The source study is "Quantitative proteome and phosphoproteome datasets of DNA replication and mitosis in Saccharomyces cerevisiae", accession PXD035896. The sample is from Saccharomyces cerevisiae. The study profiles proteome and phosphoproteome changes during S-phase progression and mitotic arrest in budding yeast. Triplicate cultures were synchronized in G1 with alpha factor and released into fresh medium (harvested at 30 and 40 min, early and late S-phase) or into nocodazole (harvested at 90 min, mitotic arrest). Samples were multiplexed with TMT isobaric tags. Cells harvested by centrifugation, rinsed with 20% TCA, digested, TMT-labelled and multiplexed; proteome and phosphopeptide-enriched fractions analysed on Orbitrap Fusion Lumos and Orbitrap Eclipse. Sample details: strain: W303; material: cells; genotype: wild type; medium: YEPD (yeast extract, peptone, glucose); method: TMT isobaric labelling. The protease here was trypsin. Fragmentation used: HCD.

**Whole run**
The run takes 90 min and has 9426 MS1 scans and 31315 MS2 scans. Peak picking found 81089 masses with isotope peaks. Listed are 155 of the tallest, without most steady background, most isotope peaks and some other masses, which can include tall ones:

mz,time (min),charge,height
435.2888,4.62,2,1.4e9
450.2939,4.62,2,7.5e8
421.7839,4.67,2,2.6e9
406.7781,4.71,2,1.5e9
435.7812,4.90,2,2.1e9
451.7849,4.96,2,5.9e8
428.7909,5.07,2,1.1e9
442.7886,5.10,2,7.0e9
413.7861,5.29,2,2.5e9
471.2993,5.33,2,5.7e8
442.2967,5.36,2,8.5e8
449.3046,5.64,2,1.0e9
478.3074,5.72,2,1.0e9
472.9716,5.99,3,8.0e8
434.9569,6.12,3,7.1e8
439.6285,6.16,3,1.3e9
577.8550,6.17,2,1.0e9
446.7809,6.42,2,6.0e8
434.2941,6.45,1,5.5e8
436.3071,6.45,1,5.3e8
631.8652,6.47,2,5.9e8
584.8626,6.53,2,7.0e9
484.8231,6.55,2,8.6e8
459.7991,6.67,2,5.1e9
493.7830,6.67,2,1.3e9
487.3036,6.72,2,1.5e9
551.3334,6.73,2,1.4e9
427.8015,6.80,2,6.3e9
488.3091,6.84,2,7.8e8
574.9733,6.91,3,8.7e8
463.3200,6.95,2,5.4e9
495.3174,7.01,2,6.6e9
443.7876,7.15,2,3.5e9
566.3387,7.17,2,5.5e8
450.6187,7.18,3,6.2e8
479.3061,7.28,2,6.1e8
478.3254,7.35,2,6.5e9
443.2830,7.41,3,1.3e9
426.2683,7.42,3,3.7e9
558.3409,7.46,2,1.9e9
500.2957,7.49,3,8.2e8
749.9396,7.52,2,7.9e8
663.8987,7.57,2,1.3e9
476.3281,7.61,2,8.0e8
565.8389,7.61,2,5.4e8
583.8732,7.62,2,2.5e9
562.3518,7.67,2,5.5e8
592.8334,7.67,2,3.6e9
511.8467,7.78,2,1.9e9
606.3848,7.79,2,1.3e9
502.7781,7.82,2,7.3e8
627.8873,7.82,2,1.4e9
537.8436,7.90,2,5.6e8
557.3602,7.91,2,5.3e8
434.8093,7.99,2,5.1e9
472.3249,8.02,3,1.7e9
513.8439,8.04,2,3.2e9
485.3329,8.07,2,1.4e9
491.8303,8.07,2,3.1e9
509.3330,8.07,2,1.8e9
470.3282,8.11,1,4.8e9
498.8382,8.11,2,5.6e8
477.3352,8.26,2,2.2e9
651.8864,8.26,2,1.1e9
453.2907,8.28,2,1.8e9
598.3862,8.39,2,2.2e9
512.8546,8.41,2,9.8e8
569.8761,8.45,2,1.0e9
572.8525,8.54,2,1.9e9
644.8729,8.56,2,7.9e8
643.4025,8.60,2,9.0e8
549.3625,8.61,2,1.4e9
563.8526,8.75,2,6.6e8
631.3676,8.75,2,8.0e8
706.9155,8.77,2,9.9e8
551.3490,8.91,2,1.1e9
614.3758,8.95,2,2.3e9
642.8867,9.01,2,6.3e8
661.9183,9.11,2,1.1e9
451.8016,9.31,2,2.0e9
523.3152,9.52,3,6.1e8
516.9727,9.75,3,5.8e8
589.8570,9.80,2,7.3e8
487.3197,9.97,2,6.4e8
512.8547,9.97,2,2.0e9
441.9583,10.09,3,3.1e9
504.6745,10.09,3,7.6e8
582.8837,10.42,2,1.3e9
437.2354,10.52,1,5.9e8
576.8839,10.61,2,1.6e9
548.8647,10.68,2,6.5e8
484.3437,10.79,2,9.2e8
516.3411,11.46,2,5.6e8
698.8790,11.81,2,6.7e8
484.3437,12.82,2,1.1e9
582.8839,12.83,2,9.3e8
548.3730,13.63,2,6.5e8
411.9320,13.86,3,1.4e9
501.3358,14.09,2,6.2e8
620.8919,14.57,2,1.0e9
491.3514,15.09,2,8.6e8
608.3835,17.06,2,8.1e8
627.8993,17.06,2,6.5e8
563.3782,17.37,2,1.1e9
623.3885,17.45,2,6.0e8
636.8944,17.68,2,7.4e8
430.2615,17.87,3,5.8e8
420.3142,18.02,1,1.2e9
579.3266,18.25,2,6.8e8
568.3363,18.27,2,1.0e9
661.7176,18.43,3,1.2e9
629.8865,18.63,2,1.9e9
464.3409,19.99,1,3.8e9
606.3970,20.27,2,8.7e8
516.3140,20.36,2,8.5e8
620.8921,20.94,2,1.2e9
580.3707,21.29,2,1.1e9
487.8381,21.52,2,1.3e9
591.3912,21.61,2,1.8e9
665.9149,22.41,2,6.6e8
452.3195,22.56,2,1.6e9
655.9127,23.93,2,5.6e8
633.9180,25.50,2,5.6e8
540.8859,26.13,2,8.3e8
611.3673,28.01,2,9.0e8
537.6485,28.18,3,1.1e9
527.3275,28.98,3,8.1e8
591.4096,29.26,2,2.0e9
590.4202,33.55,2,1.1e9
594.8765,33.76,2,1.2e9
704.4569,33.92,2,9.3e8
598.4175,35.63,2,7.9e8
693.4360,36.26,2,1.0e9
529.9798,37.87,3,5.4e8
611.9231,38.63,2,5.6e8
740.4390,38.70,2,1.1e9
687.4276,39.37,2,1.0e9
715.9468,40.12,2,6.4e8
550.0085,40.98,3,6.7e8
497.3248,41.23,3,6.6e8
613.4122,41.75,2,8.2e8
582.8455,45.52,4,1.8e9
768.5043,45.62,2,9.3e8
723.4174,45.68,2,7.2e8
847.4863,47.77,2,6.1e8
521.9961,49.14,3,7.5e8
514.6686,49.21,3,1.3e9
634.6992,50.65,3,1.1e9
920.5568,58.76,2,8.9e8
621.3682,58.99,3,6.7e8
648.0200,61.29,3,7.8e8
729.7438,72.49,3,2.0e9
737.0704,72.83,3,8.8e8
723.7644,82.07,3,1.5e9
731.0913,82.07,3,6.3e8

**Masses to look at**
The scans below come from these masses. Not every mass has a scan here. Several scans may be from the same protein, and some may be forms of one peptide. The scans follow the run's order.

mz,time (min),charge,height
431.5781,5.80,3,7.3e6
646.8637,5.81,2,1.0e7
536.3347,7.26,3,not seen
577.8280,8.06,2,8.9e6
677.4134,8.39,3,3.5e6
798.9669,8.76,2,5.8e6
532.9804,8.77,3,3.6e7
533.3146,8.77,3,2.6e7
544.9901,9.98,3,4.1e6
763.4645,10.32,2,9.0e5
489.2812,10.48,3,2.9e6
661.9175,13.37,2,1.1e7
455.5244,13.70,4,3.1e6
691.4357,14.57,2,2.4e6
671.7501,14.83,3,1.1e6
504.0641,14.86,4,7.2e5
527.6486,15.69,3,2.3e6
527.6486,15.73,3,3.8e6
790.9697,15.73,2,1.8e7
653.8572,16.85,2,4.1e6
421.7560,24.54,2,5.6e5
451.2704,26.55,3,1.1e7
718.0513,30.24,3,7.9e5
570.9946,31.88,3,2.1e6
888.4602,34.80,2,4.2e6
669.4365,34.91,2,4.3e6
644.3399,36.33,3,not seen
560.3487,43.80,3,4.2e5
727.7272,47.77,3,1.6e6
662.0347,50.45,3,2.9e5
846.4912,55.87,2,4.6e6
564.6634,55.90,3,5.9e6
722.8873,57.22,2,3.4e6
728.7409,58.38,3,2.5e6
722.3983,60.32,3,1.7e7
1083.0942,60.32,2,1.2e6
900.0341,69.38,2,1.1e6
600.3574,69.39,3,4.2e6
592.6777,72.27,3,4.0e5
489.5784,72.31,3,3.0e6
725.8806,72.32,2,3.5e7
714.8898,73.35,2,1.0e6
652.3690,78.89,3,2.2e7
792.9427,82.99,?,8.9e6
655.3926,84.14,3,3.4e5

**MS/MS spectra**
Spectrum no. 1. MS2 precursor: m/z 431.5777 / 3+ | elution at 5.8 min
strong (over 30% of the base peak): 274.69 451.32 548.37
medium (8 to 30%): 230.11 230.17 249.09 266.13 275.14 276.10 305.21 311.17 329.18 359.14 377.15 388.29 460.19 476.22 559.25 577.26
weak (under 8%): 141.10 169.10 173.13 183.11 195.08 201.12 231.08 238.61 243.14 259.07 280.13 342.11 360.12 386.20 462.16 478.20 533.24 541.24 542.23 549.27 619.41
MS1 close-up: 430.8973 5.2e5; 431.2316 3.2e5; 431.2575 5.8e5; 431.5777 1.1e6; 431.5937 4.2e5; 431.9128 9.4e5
Top hit: VTQM(ox)TPAPK(tmtpro)
Match confidence: very high
Other contenders: none in contention
Explained peaks: 451.32 (y1); 548.37 (y2); 274.69 (y2^2); 619.41 (y3); 201.12 (b2); 329.18 (b3); 476.22 (b4); 577.26 (b5); 183.11 (b2-H2O); 311.17 (b3-H2O); 559.25 (b5-H2O); 173.13 (a2); 549.27 (a5); 141.10 (internal PA-CO); 169.10 (internal PA); 230.11 (internal TQ); 231.08 (internal M(ox)T-H2O); 249.09 (internal M(ox)T); 276.10 (internal QM(ox)); 359.14 (internal TQM(ox)-H2O); 377.15 (internal TQM(ox)); 478.20 (internal TQM(ox)T); 305.21 (tag ion)

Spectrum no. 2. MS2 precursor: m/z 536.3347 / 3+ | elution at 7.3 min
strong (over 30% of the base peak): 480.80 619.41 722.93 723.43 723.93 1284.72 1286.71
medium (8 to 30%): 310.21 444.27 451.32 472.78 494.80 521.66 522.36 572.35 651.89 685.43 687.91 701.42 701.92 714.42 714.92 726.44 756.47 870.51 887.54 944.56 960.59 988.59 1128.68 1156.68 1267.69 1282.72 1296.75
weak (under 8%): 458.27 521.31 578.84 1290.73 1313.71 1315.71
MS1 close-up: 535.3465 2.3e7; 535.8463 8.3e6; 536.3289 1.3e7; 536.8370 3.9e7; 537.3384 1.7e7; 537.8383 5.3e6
Top hit: (tmtpro)-RQLANTPAK(tmtpro)
Match confidence: very high
Other contenders: none in contention
Explained peaks: 451.32 (y1); 522.36 (y2); 619.41 (y3); 310.21 (y3^2); 887.54 (b5); 444.27 (b5^2); 988.59 (b6); 494.80 (b6^2); 1156.68 (b8); 578.84 (b8^2); 1128.68 (y8-H2O); 572.35 (b2-NH3); 685.43 (b3-NH3); 756.47 (b4-NH3); 870.51 (b5-NH3); 960.59 (a6)

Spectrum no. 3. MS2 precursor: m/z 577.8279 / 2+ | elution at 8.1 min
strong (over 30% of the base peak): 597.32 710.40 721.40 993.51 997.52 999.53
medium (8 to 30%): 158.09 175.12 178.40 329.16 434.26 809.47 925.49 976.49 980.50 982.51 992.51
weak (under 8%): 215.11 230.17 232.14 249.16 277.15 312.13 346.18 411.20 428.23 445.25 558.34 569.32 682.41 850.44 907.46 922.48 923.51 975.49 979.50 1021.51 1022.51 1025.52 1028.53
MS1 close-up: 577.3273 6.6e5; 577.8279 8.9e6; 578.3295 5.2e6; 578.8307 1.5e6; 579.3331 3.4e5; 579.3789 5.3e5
Top hit: (tmtpro)-EYIVNGR
Match confidence: very high
Other contenders: none in contention
Explained peaks: 175.12 (y1); 232.14 (y2); 346.18 (y3); 445.25 (y4); 558.34 (y5); 721.40 (y6); 434.26 (b1); 597.32 (b2); 710.40 (b3); 809.47 (b4); 923.51 (b5); 158.09 (y1-NH3); 215.11 (y2-NH3); 329.16 (y3-NH3); 428.23 (y4-NH3); 682.41 (a3); 569.32 (parent-NH3^2)

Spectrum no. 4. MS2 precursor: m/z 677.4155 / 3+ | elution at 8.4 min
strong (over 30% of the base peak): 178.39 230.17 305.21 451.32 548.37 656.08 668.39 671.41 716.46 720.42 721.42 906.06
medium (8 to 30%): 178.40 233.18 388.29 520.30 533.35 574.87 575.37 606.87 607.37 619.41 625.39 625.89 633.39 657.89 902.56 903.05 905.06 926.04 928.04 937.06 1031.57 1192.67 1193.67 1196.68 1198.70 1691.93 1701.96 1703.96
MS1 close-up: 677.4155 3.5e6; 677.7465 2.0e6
Top hit: (tmtpro)-K(tmtpro)VTQM(ox)TPAPK(tmtpro) as its M+1 isotope
Match confidence: very high
Other contenders: none in contention
Explained peaks: 451.32 (y1); 548.37 (y2); 619.41 (y3); 716.46 (y4); 533.35 (b4^2); 606.87 (b5^2); 671.41 (parent-NH3^3); 305.21 (tag ion); 607.37 (b5^2 isotope)

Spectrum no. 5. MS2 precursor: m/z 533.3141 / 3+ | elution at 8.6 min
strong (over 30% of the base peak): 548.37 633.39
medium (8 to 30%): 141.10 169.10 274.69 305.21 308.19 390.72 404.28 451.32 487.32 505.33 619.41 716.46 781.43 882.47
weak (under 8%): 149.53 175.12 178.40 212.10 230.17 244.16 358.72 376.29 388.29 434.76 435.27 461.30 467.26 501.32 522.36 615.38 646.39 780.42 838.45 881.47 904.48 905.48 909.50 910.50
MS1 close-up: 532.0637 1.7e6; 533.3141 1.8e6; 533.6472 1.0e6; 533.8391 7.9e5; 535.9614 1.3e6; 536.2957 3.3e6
Top hit: (tmtpro)-VTQM(ox)TPAPK(tmtpro) as its M+1 isotope
Match confidence: very high
Other contenders: none in contention
Explained peaks: 451.32 (y1); 548.37 (y2); 274.69 (y2^2); 619.41 (y3); 716.46 (y4); 404.28 (b1); 505.33 (b2); 633.39 (b3); 780.42 (b4); 881.47 (b5); 487.32 (b2-H2O); 615.38 (b3-H2O); 376.29 (a1); 141.10 (internal PA-CO); 169.10 (internal PA); 305.21 (tag ion); 781.43 (b4 isotope); 882.47 (b5 isotope)

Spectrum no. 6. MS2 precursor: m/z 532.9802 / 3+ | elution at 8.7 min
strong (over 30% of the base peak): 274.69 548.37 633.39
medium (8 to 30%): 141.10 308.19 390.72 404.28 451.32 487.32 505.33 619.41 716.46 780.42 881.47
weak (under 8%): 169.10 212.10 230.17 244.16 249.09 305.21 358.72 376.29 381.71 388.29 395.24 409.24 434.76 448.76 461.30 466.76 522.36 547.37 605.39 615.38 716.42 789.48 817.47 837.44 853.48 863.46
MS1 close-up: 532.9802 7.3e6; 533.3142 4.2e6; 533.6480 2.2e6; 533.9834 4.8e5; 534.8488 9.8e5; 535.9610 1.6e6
Relative to scan 1, this peptide measures about 304.21 Da heavier. The peaks in common include that scan's y1, y2, y2^2 and y3. Moved by the same mass: scan 1's b2 to 505.33, b3 to 633.39, b4 to 780.42, b5 to 881.47.
Top hit: (tmtpro)-VTQM(ox)TPAPK(tmtpro)
Match confidence: very high
Other contenders: none in contention
Explained peaks: 451.32 (y1); 548.37 (y2); 274.69 (y2^2); 619.41 (y3); 716.46 (y4); 404.28 (b1); 505.33 (b2); 633.39 (b3); 780.42 (b4); 881.47 (b5); 487.32 (b2-H2O); 615.38 (b3-H2O); 716.42 (b4-CH4SO); 817.47 (b5-CH4SO); 863.46 (b5-H2O); 376.29 (a1); 605.39 (a3); 853.48 (a5); 141.10 (internal PA-CO); 169.10 (internal PA); 249.09 (internal M(ox)T); 305.21 (tag ion)

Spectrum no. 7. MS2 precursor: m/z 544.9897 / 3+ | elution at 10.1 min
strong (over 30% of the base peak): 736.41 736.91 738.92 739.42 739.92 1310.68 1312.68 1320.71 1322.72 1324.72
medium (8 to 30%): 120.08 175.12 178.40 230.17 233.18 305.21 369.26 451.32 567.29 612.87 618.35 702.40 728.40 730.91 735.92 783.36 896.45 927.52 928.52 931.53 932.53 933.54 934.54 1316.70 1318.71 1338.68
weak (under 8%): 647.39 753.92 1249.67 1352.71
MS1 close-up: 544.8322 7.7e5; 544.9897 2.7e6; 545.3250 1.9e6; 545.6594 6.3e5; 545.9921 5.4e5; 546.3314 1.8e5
Top hit: (tmtpro)-K(tmtpro)LSEGTSFR
Match confidence: high
Other contenders: none in contention
Explained peaks: 175.12 (y1); 567.29 (y5); 783.36 (y7); 896.45 (y8); 369.26 (b1^2); 612.87 (b6^2); 647.39 (b7-H2O^2); 120.08 (imm(F)); 305.21 (tag ion)

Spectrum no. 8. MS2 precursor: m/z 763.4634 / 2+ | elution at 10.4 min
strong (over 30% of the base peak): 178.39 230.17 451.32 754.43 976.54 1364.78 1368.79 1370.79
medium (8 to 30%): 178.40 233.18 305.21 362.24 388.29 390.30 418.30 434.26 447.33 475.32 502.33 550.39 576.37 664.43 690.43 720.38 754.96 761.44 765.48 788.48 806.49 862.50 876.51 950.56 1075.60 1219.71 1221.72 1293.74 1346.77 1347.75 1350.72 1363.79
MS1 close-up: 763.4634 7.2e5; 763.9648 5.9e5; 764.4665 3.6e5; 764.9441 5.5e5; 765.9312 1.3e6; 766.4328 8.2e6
Top hit: (tmtpro)-GLTGQTNVK(tmtpro)
Match confidence: very high
Other contenders: none in contention
Explained peaks: 451.32 (y1); 550.39 (y2); 664.43 (y3); 765.48 (y4); 950.56 (y6); 362.24 (b1); 475.32 (b2); 576.37 (b3); 761.44 (b5); 862.50 (b6); 976.54 (b7); 1075.60 (b8); 876.51 (y5-NH3); 447.33 (a2); 754.96 (parent-NH3^2); 305.21 (tag ion)

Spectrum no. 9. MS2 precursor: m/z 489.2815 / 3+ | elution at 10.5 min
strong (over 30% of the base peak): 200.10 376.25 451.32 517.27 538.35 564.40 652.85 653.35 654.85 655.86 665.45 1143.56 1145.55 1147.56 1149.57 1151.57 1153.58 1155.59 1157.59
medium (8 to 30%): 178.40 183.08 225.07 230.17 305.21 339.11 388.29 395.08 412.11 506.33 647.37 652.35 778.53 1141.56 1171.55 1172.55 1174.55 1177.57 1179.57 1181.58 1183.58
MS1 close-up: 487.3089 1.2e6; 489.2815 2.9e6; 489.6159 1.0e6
Top hit: unassigned

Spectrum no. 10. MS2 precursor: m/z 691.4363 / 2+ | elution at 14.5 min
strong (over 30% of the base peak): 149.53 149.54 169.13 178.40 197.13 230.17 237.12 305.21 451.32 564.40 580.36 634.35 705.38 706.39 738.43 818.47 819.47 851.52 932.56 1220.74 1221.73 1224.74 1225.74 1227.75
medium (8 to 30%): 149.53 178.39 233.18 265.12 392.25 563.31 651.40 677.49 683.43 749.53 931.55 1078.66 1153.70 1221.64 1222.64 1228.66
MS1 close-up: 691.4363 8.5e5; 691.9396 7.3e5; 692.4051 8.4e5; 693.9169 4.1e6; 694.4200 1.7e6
Top hit: (tmtpro)-SGNAAILK(tmtpro)
Match confidence: very high
Other contenders: none in contention
Explained peaks: 451.32 (y1); 564.40 (y2); 677.49 (y3); 392.25 (b1); 563.31 (b3); 634.35 (b4); 705.38 (b5); 818.47 (b6); 931.55 (b7); 305.21 (tag ion)

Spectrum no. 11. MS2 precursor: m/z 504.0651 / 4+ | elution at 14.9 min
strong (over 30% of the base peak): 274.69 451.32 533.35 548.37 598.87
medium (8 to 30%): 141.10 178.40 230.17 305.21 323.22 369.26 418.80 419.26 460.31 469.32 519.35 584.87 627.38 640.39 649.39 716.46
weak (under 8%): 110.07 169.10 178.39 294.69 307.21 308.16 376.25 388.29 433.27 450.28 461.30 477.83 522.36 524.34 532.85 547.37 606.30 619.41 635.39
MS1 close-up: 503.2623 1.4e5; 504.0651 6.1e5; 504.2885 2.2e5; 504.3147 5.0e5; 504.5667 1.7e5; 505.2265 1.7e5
Relative to scan 6, this peptide measures about 416.31 Da heavier. Shared peaks include that scan's y1, y2, y2^2, y3 and y4.
Top hit: (tmtpro)-K(tmtpro)VTQMTPAPK(tmtpro)
Match confidence: very high
Other contenders: none in contention
Explained peaks: 451.32 (y1); 548.37 (y2); 274.69 (y2^2); 619.41 (y3); 716.46 (y4); 369.26 (b1^2); 418.80 (b2^2); 469.32 (b3^2); 533.35 (b4^2); 598.87 (b5^2); 649.39 (b6^2); 460.31 (b3-H2O^2); 524.34 (b4-H2O^2); 640.39 (b6-H2O^2); 141.10 (internal PA-CO); 169.10 (internal PA); 305.21 (tag ion)

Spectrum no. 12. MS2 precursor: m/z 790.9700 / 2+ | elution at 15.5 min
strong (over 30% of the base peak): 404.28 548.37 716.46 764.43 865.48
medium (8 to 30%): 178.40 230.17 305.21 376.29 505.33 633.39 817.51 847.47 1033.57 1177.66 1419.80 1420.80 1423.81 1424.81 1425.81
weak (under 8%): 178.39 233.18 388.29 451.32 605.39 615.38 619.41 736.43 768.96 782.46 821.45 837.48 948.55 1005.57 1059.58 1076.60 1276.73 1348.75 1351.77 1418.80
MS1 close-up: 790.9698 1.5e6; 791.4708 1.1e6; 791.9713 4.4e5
Relative to scan 6, the neutral mass is about 15.99 Da lighter. Shared peaks include scan 6's b1, b2, b3, y1, y2, y3 and y4. Moved by the same mass: scan 6's b4 to 764.43, b5 to 865.48.
Top hit: (tmtpro)-VTQMTPAPK(tmtpro)
Match confidence: very high
Other contenders: none in contention
Explained peaks: 451.32 (y1); 548.37 (y2); 619.41 (y3); 716.46 (y4); 817.51 (y5); 948.55 (y6); 1076.60 (y7); 1177.66 (y8); 404.28 (b1); 505.33 (b2); 633.39 (b3); 764.43 (b4); 865.48 (b5); 1033.57 (b7); 1059.58 (y7-NH3); 615.38 (b3-H2O); 847.47 (b5-H2O); 376.29 (a1); 605.39 (a3); 736.43 (a4); 837.48 (a5); 1005.57 (a7); 782.46 (parent-NH3^2); 305.21 (tag ion)

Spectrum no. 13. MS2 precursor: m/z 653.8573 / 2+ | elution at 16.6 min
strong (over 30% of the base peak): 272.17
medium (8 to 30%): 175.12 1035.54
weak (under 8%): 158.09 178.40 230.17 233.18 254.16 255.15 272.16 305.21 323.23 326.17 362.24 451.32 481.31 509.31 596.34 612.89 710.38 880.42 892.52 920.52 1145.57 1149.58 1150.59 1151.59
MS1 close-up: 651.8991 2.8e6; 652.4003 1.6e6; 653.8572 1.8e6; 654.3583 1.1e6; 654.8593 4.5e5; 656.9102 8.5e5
Top hit: (tmtpro)-GFSGGPLDPR
Match confidence: very high
Other contenders: none in contention
Explained peaks: 175.12 (y1); 272.17 (y2); 362.24 (b1); 509.31 (b2); 596.34 (b3); 710.38 (b5); 920.52 (b7); 1035.54 (b8); 158.09 (y1-NH3); 254.16 (y2-H2O); 255.15 (y2-NH3); 481.31 (a2); 892.52 (a7); 326.17 (internal PLD); 305.21 (tag ion)

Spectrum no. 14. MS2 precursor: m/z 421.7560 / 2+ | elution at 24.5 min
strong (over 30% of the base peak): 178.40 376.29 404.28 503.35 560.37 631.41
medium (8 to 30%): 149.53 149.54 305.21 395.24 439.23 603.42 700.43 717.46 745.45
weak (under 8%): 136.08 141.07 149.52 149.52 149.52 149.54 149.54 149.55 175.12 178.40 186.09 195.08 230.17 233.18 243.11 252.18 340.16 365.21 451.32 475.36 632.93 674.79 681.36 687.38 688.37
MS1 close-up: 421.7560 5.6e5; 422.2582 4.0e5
Top hit: no confident match

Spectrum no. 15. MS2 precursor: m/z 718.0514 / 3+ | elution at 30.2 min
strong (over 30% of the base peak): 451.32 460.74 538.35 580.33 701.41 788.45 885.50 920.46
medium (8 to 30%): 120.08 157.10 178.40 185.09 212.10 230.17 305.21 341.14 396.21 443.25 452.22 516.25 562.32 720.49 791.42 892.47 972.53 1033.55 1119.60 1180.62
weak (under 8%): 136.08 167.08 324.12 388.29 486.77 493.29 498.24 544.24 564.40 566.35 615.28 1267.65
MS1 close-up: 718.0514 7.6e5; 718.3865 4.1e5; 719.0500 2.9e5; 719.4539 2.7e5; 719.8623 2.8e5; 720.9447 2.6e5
Top hit: (tmtpro)-STSPNEIFSPSYSK(tmtpro)
Match confidence: very high
Other contenders: none in contention
Explained peaks: 451.32 (y1); 538.35 (y2); 701.41 (y3); 788.45 (y4); 885.50 (y5); 443.25 (y5^2); 972.53 (y6); 486.77 (y6^2); 1119.60 (y7); 493.29 (b2); 580.33 (b3); 791.42 (b5); 920.46 (b6); 1033.55 (b7); 1180.62 (b8); 1267.65 (b9); 562.32 (b3-H2O); 892.47 (a6); 157.10 (internal SP-CO); 167.08 (internal SP-H2O); 185.09 (internal SP); 212.10 (internal PN); 341.14 (internal PNE); 120.08 (imm(F)); 136.08 (imm(Y)); 305.21 (tag ion)

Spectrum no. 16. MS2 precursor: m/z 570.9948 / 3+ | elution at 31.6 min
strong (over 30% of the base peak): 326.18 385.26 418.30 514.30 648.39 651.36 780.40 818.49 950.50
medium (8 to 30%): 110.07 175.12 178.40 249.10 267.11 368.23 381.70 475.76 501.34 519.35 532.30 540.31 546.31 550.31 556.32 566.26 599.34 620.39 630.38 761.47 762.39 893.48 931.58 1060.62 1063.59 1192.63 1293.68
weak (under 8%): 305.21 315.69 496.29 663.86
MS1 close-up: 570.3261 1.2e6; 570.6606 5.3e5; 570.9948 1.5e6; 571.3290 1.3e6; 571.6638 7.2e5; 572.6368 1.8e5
Top hit: (tmtpro)-ITELGLEHEPLR
Match confidence: very high
Other contenders: none in contention
Explained peaks: 175.12 (y1); 385.26 (y3); 514.30 (y4); 651.36 (y5); 326.18 (y5^2); 780.40 (y6); 893.48 (y7); 950.50 (y8); 475.76 (y8^2); 1063.59 (y9); 532.30 (y9^2); 1192.63 (y10); 1293.68 (y11); 418.30 (b1); 519.35 (b2); 648.39 (b3); 761.47 (b4); 818.49 (b5); 931.58 (b6); 1060.62 (b7); 599.34 (b8^2); 663.86 (b9^2); 368.23 (y3-NH3); 496.29 (y4-H2O); 762.39 (y6-H2O); 381.70 (y6-H2O^2); 501.34 (b2-H2O); 630.38 (b3-H2O); 620.39 (a3); 249.10 (internal EH-H2O); 267.11 (internal EH); 110.07 (imm(H)); 305.21 (tag ion)

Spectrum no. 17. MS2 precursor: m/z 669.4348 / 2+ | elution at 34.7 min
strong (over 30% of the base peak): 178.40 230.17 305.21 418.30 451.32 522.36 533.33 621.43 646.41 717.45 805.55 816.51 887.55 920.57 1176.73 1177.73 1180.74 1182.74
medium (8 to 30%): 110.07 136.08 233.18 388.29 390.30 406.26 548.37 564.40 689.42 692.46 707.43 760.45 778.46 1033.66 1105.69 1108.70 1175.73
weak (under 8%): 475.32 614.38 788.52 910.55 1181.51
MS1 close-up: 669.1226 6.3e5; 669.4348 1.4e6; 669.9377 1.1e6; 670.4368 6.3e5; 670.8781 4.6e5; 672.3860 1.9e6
Top hit: (tmtpro)-IDLAVAK(tmtpro)
Match confidence: high
Other contenders: (tmtpro)-LDIAVAK(tmtpro) [very low]
Leucine and isoleucine cannot be told apart here.
Explained peaks for the leading candidate: 451.32 (y1); 522.36 (y2); 621.43 (y3); 692.46 (y4); 805.55 (y5); 920.57 (y6); 418.30 (b1); 533.33 (b2); 646.41 (b3); 717.45 (b4); 816.51 (b5); 887.55 (b6); 788.52 (y5-NH3); 390.30 (a1); 305.21 (tag ion)

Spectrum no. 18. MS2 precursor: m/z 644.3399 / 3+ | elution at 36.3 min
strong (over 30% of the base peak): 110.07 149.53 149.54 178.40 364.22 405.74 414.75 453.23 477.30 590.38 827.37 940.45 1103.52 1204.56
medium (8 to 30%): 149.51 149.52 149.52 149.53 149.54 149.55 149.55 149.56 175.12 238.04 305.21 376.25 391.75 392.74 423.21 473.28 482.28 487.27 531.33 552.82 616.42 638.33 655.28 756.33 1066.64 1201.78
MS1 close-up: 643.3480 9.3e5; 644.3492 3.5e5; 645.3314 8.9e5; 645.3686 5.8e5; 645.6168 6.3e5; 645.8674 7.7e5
Top hit: (tmtpro)-ATIHTYLATSDMFR
Match confidence: very high
Other contenders: none in contention
Explained peaks: 175.12 (y1); 453.23 (y3); 655.28 (y5); 756.33 (y6); 827.37 (y7); 940.45 (y8); 1103.52 (y9); 1204.56 (y10); 376.25 (b1); 477.30 (b2); 590.38 (b3); 364.22 (b4^2); 414.75 (b5^2); 552.82 (b7^2); 405.74 (b5-H2O^2); 487.27 (b6-H2O^2); 638.33 (parent-H2O^3); 110.07 (imm(H)); 305.21 (tag ion)

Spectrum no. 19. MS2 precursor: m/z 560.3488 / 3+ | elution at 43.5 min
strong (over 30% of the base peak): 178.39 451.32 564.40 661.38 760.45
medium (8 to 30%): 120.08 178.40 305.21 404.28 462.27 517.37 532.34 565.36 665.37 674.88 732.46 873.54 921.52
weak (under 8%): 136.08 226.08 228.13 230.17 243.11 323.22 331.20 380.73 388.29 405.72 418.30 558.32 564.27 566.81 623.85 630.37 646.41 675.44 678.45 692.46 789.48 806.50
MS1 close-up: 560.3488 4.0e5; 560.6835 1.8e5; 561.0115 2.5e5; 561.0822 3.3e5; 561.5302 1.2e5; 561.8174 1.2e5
Top hit: (tmtpro)-VQEVINQIK(tmtpro)
Match confidence: very high
Other contenders: none in contention
Explained peaks: 451.32 (y1); 564.40 (y2); 692.46 (y3); 806.50 (y4); 404.28 (b1); 532.34 (b2); 661.38 (b3); 760.45 (b4); 873.54 (b5); 675.44 (y3-NH3); 789.48 (y4-NH3); 732.46 (a4); 228.13 (internal IN); 243.11 (internal NQ); 305.21 (tag ion)

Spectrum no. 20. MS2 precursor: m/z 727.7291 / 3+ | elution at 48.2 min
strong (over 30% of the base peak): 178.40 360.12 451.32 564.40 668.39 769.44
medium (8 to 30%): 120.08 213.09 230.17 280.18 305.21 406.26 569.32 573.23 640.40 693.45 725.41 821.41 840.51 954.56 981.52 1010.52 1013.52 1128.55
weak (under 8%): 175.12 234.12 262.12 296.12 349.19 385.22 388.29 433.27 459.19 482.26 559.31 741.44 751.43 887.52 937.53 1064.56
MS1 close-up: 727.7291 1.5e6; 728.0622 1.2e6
Top hit: (tmtpro)-TYVTPDM(ox)VNFELK(tmtpro)
Match confidence: very high
Other contenders: none in contention
Explained peaks: 451.32 (y1); 564.40 (y2); 693.45 (y3); 840.51 (y4); 954.56 (y5); 406.26 (b1); 569.32 (b2); 668.39 (b3); 769.44 (b4); 981.52 (b6); 1128.55 (b7); 937.53 (y5-NH3); 751.43 (b4-H2O); 1064.56 (b7-CH4SO); 640.40 (a3); 741.44 (a4); 213.09 (internal PD); 234.12 (internal NF-CO); 262.12 (internal NF); 360.12 (internal PDM(ox)); 459.19 (internal PDM(ox)V); 573.23 (internal PDM(ox)VN); 120.08 (imm(F)); 305.21 (tag ion)

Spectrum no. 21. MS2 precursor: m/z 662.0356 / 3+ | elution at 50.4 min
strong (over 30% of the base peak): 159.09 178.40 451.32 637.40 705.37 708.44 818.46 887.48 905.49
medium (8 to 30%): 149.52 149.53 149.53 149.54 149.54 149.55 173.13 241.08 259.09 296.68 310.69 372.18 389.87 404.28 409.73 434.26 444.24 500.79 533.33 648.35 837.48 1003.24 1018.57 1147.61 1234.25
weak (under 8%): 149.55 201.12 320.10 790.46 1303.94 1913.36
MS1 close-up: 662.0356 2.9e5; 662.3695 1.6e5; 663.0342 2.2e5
Top hit: (tmtpro)-EVN(deam)GLSLEEAWK(tmtpro)
Match confidence: very high
Other contenders: none in contention
Explained peaks: 451.32 (y1); 637.40 (y2); 708.44 (y3); 837.48 (y4); 434.26 (b1); 533.33 (b2); 648.35 (b3); 705.37 (b4); 818.46 (b5); 905.49 (b6); 1018.57 (b7); 1147.61 (b8); 310.69 (y2-NH3^2); 887.48 (b6-H2O); 790.46 (a5); 173.13 (internal LS-CO); 201.12 (internal LS); 241.08 (internal EE-H2O); 259.09 (internal EE); 372.18 (internal LEE); 159.09 (imm(W))

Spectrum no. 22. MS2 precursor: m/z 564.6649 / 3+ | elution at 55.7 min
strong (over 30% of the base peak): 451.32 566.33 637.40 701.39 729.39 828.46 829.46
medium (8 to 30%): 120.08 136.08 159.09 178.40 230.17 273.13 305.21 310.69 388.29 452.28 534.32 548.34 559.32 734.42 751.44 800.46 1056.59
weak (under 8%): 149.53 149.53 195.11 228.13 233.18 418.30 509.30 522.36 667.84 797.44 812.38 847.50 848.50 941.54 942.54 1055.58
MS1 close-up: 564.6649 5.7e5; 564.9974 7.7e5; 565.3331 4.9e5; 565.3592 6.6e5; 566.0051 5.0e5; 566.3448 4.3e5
Top hit: (tmtpro)-FGGYVINWK(tmtpro)
Match confidence: very high
Other contenders: none in contention
Explained peaks: 451.32 (y1); 637.40 (y2); 751.44 (y3); 452.28 (b1); 509.30 (b2); 566.33 (b3); 729.39 (b4); 828.46 (b5); 941.54 (b6); 1055.58 (b7); 310.69 (y2-NH3^2); 734.42 (y3-NH3); 847.50 (y4-NH3); 701.39 (a4); 800.46 (a5); 228.13 (internal IN); 120.08 (imm(F)); 136.08 (imm(Y)); 159.09 (imm(W)); 305.21 (tag ion); 829.46 (b5 isotope); 848.50 (y4-NH3 isotope)

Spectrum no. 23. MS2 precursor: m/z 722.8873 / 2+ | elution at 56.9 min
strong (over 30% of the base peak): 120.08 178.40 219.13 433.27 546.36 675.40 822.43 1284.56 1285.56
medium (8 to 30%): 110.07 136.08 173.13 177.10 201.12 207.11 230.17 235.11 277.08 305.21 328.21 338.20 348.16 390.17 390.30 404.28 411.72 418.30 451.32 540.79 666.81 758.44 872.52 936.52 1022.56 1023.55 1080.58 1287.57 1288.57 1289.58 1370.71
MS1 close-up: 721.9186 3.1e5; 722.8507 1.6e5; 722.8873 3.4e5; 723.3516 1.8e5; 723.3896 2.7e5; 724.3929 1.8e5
Top hit: (tmtpro)-QIEM(ox)ISGFSL
Match confidence: high
Other contenders: none in contention
Explained peaks: 219.13 (y2); 433.27 (b1); 546.36 (b2); 675.40 (b3); 822.43 (b4); 1022.56 (b6); 201.12 (y2-H2O); 758.44 (b4-CH4SO); 207.11 (internal FS-CO); 235.11 (internal FS); 277.08 (internal EM(ox)); 348.16 (internal M(ox)IS); 390.17 (internal IEM(ox)); 120.08 (imm(F)); 305.21 (tag ion)

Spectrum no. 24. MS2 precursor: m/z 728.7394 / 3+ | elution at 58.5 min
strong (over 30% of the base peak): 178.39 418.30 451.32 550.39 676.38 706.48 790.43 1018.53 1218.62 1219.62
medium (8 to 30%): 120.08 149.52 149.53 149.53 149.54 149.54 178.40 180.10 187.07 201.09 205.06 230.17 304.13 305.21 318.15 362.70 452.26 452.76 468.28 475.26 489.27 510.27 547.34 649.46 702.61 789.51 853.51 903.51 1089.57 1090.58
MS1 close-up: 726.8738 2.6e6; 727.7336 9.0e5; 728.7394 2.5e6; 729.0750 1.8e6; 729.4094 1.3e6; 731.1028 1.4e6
Top hit: (tmtpro)-IEENLDAEIM(ox)GVVK(tmtpro)
Match confidence: very high
Other contenders: none in contention
Explained peaks: 451.32 (y1); 550.39 (y2); 649.46 (y3); 706.48 (y4); 853.51 (y5); 418.30 (b1); 547.34 (b2); 676.38 (b3); 790.43 (b4); 903.51 (b5); 1018.53 (b6); 1089.57 (b7); 1218.62 (b8); 789.51 (y5-CH4SO); 187.07 (internal DA); 201.09 (internal AE); 205.06 (internal M(ox)G); 304.13 (internal M(ox)GV); 318.15 (internal IM(ox)G); 305.21 (tag ion); 1090.58 (b7 isotope); 1219.62 (b8 isotope)

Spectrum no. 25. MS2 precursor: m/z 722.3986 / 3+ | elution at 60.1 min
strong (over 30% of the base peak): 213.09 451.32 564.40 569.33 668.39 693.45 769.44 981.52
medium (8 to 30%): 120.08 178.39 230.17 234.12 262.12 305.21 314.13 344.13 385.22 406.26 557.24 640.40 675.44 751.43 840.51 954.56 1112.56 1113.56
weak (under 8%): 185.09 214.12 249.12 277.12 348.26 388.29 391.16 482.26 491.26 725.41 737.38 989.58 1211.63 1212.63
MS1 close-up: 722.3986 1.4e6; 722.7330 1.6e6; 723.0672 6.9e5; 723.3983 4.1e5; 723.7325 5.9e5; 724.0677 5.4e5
Compared with scan 20, the neutral mass is about 15.99 Da lighter. The peaks in common include scan 20's b3, b4, b6, y1, y2, y3, y4 and y5. Moved by the same mass: that scan's b7 to 1112.56.
Top hit: (tmtpro)-TYVTPDMVNFELK(tmtpro)
Match confidence: very high
Other contenders: none in contention
Explained peaks: 451.32 (y1); 564.40 (y2); 693.45 (y3); 840.51 (y4); 954.56 (y5); 406.26 (b1); 569.33 (b2); 668.39 (b3); 769.44 (b4); 981.52 (b6); 1112.56 (b7); 1211.63 (b8); 675.44 (y3-H2O); 751.43 (b4-H2O); 640.40 (a3); 185.09 (internal PD-CO); 213.09 (internal PD); 214.12 (internal VN); 234.12 (internal NF-CO); 249.12 (internal FE-CO); 262.12 (internal NF); 277.12 (internal FE); 314.13 (internal TPD); 344.13 (internal PDM); 391.16 (internal NFE); 557.24 (internal PDMVN); 120.08 (imm(F)); 305.21 (tag ion); 1113.56 (b7 isotope); 1212.63 (b8 isotope)

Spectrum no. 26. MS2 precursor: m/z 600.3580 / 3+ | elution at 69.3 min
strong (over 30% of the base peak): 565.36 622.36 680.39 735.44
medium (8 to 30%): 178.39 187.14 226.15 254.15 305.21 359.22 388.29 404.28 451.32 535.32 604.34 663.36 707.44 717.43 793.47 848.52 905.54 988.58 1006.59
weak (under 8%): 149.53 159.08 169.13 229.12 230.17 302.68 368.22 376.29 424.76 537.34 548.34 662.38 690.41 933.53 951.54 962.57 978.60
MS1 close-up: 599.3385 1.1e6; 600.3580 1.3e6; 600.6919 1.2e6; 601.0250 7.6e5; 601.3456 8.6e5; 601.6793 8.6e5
Top hit: (tmtpro)-VMSLLGTIDNK(tmtpro)
Match confidence: very high
Other contenders: none in contention
Explained peaks: 451.32 (y1); 565.36 (y2); 680.39 (y3); 793.47 (y4); 951.54 (y6); 404.28 (b1); 535.32 (b2); 622.36 (b3); 735.44 (b4); 848.52 (b5); 905.54 (b6); 1006.59 (b7); 548.34 (y2-NH3); 662.38 (y3-H2O); 663.36 (y3-NH3); 933.53 (y6-H2O); 604.34 (b3-H2O); 717.43 (b4-H2O); 988.58 (b7-H2O); 376.29 (a1); 707.44 (a4); 978.60 (a7); 159.08 (internal GT); 229.12 (internal ID); 305.21 (tag ion)

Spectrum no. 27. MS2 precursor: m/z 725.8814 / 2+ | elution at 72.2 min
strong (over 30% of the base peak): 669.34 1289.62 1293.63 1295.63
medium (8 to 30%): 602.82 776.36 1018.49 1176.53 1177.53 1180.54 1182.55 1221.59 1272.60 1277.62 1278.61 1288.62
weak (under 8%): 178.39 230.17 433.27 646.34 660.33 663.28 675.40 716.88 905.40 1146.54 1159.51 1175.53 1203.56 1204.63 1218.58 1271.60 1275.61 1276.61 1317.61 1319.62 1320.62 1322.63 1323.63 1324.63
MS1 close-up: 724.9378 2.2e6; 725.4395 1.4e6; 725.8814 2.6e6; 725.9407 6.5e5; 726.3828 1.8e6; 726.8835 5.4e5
Top hit: unassigned

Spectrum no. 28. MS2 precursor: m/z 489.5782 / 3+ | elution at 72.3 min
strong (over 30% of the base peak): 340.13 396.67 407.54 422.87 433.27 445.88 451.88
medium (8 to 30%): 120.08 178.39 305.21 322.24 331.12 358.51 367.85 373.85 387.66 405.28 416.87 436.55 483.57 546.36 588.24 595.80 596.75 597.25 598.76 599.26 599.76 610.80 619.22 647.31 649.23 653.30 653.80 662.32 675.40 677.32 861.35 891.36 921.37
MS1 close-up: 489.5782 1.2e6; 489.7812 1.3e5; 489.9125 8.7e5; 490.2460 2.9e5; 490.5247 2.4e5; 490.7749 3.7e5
Top hit: unassigned

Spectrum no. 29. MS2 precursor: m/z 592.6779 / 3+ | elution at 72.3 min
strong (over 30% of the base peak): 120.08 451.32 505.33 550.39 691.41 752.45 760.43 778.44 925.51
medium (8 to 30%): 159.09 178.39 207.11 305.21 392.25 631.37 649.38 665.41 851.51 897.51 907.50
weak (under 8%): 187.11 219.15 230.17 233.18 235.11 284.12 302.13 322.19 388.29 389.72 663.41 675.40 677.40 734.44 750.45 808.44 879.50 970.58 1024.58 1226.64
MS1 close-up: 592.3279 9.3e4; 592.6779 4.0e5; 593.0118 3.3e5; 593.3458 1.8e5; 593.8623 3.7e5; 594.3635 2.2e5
Top hit: (tmtpro)-SLWSFVSDVK(tmtpro)
Match confidence: very high
Other contenders: none in contention
Explained peaks: 451.32 (y1); 550.39 (y2); 665.41 (y3); 752.45 (y4); 851.51 (y5); 392.25 (b1); 505.33 (b2); 691.41 (b3); 778.44 (b4); 925.51 (b5); 1024.58 (b6); 1226.64 (b8); 734.44 (y4-H2O); 760.43 (b4-H2O); 907.50 (b5-H2O); 663.41 (a3); 750.45 (a4); 897.51 (a5); 187.11 (internal VS); 207.11 (internal SF-CO); 235.11 (internal SF); 284.12 (internal VSD-H2O); 302.13 (internal VSD); 120.08 (imm(F)); 159.09 (imm(W)); 305.21 (tag ion)

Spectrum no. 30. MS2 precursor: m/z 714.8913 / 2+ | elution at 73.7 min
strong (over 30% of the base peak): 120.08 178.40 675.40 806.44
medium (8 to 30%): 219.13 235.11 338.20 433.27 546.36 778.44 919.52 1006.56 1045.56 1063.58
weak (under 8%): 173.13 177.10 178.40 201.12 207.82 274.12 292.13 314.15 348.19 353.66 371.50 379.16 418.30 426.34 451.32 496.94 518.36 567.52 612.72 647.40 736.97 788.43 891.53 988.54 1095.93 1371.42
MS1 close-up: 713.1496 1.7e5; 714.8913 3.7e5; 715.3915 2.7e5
Compared with scan 23, the neutral mass is about 15.99 Da lighter. Recurring here: that scan's b1, b2, b3 and y2. Moved by the same mass: that scan's b4 to 806.44, b6 to 1006.56.
Top hit: (tmtpro)-QIEMISGFSL
Match confidence: very high
Other contenders: none in contention
Explained peaks: 219.13 (y2); 433.27 (b1); 546.36 (b2); 675.40 (b3); 806.44 (b4); 919.52 (b5); 1006.56 (b6); 1063.58 (b7); 201.12 (y2-H2O); 348.19 (y3-H2O); 788.43 (b4-H2O); 988.54 (b6-H2O); 1045.56 (b7-H2O); 518.36 (a2); 647.40 (a3); 778.44 (a4); 891.53 (a5); 235.11 (internal FS); 274.12 (internal SGF-H2O); 292.13 (internal SGF); 379.16 (internal SGFS); 120.08 (imm(F))

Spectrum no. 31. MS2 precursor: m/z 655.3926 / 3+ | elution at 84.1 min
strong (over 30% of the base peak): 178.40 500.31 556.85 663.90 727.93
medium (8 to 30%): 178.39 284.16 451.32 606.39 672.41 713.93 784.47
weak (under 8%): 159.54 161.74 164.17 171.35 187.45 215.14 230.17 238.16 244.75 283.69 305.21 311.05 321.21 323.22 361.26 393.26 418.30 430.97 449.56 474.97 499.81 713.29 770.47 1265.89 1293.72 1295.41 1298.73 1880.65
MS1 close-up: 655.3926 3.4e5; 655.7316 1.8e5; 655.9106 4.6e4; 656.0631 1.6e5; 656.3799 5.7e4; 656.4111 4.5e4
Top hit: not identified

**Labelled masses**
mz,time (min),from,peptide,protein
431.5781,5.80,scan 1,VTQM(ox)TPAPK(tmtpro),RPL36B
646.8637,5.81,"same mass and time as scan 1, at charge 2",VTQM(ox)TPAPK(tmtpro),RPL36B
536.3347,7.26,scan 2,(tmtpro)-RQLANTPAK(tmtpro),HSP26
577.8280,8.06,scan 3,(tmtpro)-EYIVNGR,MRPL27
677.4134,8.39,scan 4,(tmtpro)-K(tmtpro)VTQM(ox)TPAPK(tmtpro) as its M+1 isotope,RPL36B
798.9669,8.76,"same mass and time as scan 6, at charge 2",(tmtpro)-VTQM(ox)TPAPK(tmtpro),RPL36B
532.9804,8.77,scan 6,(tmtpro)-VTQM(ox)TPAPK(tmtpro),RPL36B
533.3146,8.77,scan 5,(tmtpro)-VTQM(ox)TPAPK(tmtpro) as its M+1 isotope,RPL36B
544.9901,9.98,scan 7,(tmtpro)-K(tmtpro)LSEGTSFR,RPS27A (or a close relative)
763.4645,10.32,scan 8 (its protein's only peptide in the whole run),(tmtpro)-GLTGQTNVK(tmtpro),NOP14 (rests on one peptide)
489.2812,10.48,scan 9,unknown,-
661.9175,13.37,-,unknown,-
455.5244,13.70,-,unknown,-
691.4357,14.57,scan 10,(tmtpro)-SGNAAILK(tmtpro),PRO2
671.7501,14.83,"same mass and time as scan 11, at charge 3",(tmtpro)-K(tmtpro)VTQMTPAPK(tmtpro),RPL36B
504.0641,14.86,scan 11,(tmtpro)-K(tmtpro)VTQMTPAPK(tmtpro),RPL36B
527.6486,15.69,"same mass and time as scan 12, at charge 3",(tmtpro)-VTQMTPAPK(tmtpro),RPL36B
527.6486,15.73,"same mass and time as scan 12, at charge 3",(tmtpro)-VTQMTPAPK(tmtpro),RPL36B
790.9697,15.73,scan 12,(tmtpro)-VTQMTPAPK(tmtpro),RPL36B
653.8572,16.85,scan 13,(tmtpro)-GFSGGPLDPR,MRPL27
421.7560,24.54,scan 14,unknown,-
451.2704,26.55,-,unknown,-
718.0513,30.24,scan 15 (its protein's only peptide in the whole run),(tmtpro)-STSPNEIFSPSYSK(tmtpro),NUP145 (rests on one peptide)
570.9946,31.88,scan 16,(tmtpro)-ITELGLEHEPLR,YDL124W
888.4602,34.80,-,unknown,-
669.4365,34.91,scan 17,(tmtpro)-IDLAVAK(tmtpro),PRO2 (or a close relative)
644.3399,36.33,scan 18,(tmtpro)-ATIHTYLATSDMFR,LEU4 (or a close relative)
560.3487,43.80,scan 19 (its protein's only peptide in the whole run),(tmtpro)-VQEVINQIK(tmtpro),ERG27 (rests on one peptide)
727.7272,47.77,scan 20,(tmtpro)-TYVTPDM(ox)VNFELK(tmtpro),MRPL27
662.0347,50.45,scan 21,(tmtpro)-EVN(deam)GLSLEEAWK(tmtpro),YDL124W
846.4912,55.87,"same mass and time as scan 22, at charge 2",(tmtpro)-FGGYVINWK(tmtpro),MRPL27
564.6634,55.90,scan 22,(tmtpro)-FGGYVINWK(tmtpro),MRPL27
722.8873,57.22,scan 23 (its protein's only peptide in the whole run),(tmtpro)-QIEM(ox)ISGFSL,ADF1 (rests on one peptide)
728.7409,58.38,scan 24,(tmtpro)-IEENLDAEIM(ox)GVVK(tmtpro),FAP7
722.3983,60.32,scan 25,(tmtpro)-TYVTPDMVNFELK(tmtpro),MRPL27
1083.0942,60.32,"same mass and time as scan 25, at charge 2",(tmtpro)-TYVTPDMVNFELK(tmtpro),MRPL27
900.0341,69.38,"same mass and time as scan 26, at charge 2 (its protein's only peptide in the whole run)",(tmtpro)-VMSLLGTIDNK(tmtpro),DCS1 (rests on one peptide)
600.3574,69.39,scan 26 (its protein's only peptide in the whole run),(tmtpro)-VMSLLGTIDNK(tmtpro),DCS1 (rests on one peptide)
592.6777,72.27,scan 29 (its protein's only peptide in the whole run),(tmtpro)-SLWSFVSDVK(tmtpro),TDA11 (rests on one peptide)
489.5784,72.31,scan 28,unknown,-
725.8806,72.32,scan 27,unknown,-
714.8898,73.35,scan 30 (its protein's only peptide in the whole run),(tmtpro)-QIEMISGFSL,ADF1 (rests on one peptide)
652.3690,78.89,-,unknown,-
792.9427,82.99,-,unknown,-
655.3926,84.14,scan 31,unknown,-

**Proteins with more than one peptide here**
- Scans 1, 4, 5, 6, 11 and 12: 2 peptides of Large ribosomal subunit protein eL36B (RPL36B, O14455). These scans cover residues 16-25 of its 100 residues.
- Scans 3, 13, 20, 22 and 25: 4 peptides of Large ribosomal subunit protein mL41 (MRPL27, P36526). These scans cover residues 67-75, 79-91, 107-116 and 124-130 of its 146 residues.
- Scans 10 and 17: 2 peptides of Gamma-glutamyl phosphate reductase (PRO2, P54885). These scans cover residues 50-56 and 139-146 of its 456 residues. 1 of the peptides could also come from a close relative.
- Scans 16 and 21: 2 peptides of NADPH-dependent alpha-keto amide reductase (YDL124W, Q07551). These scans cover residues 129-140 and 284-295 of its 312 residues.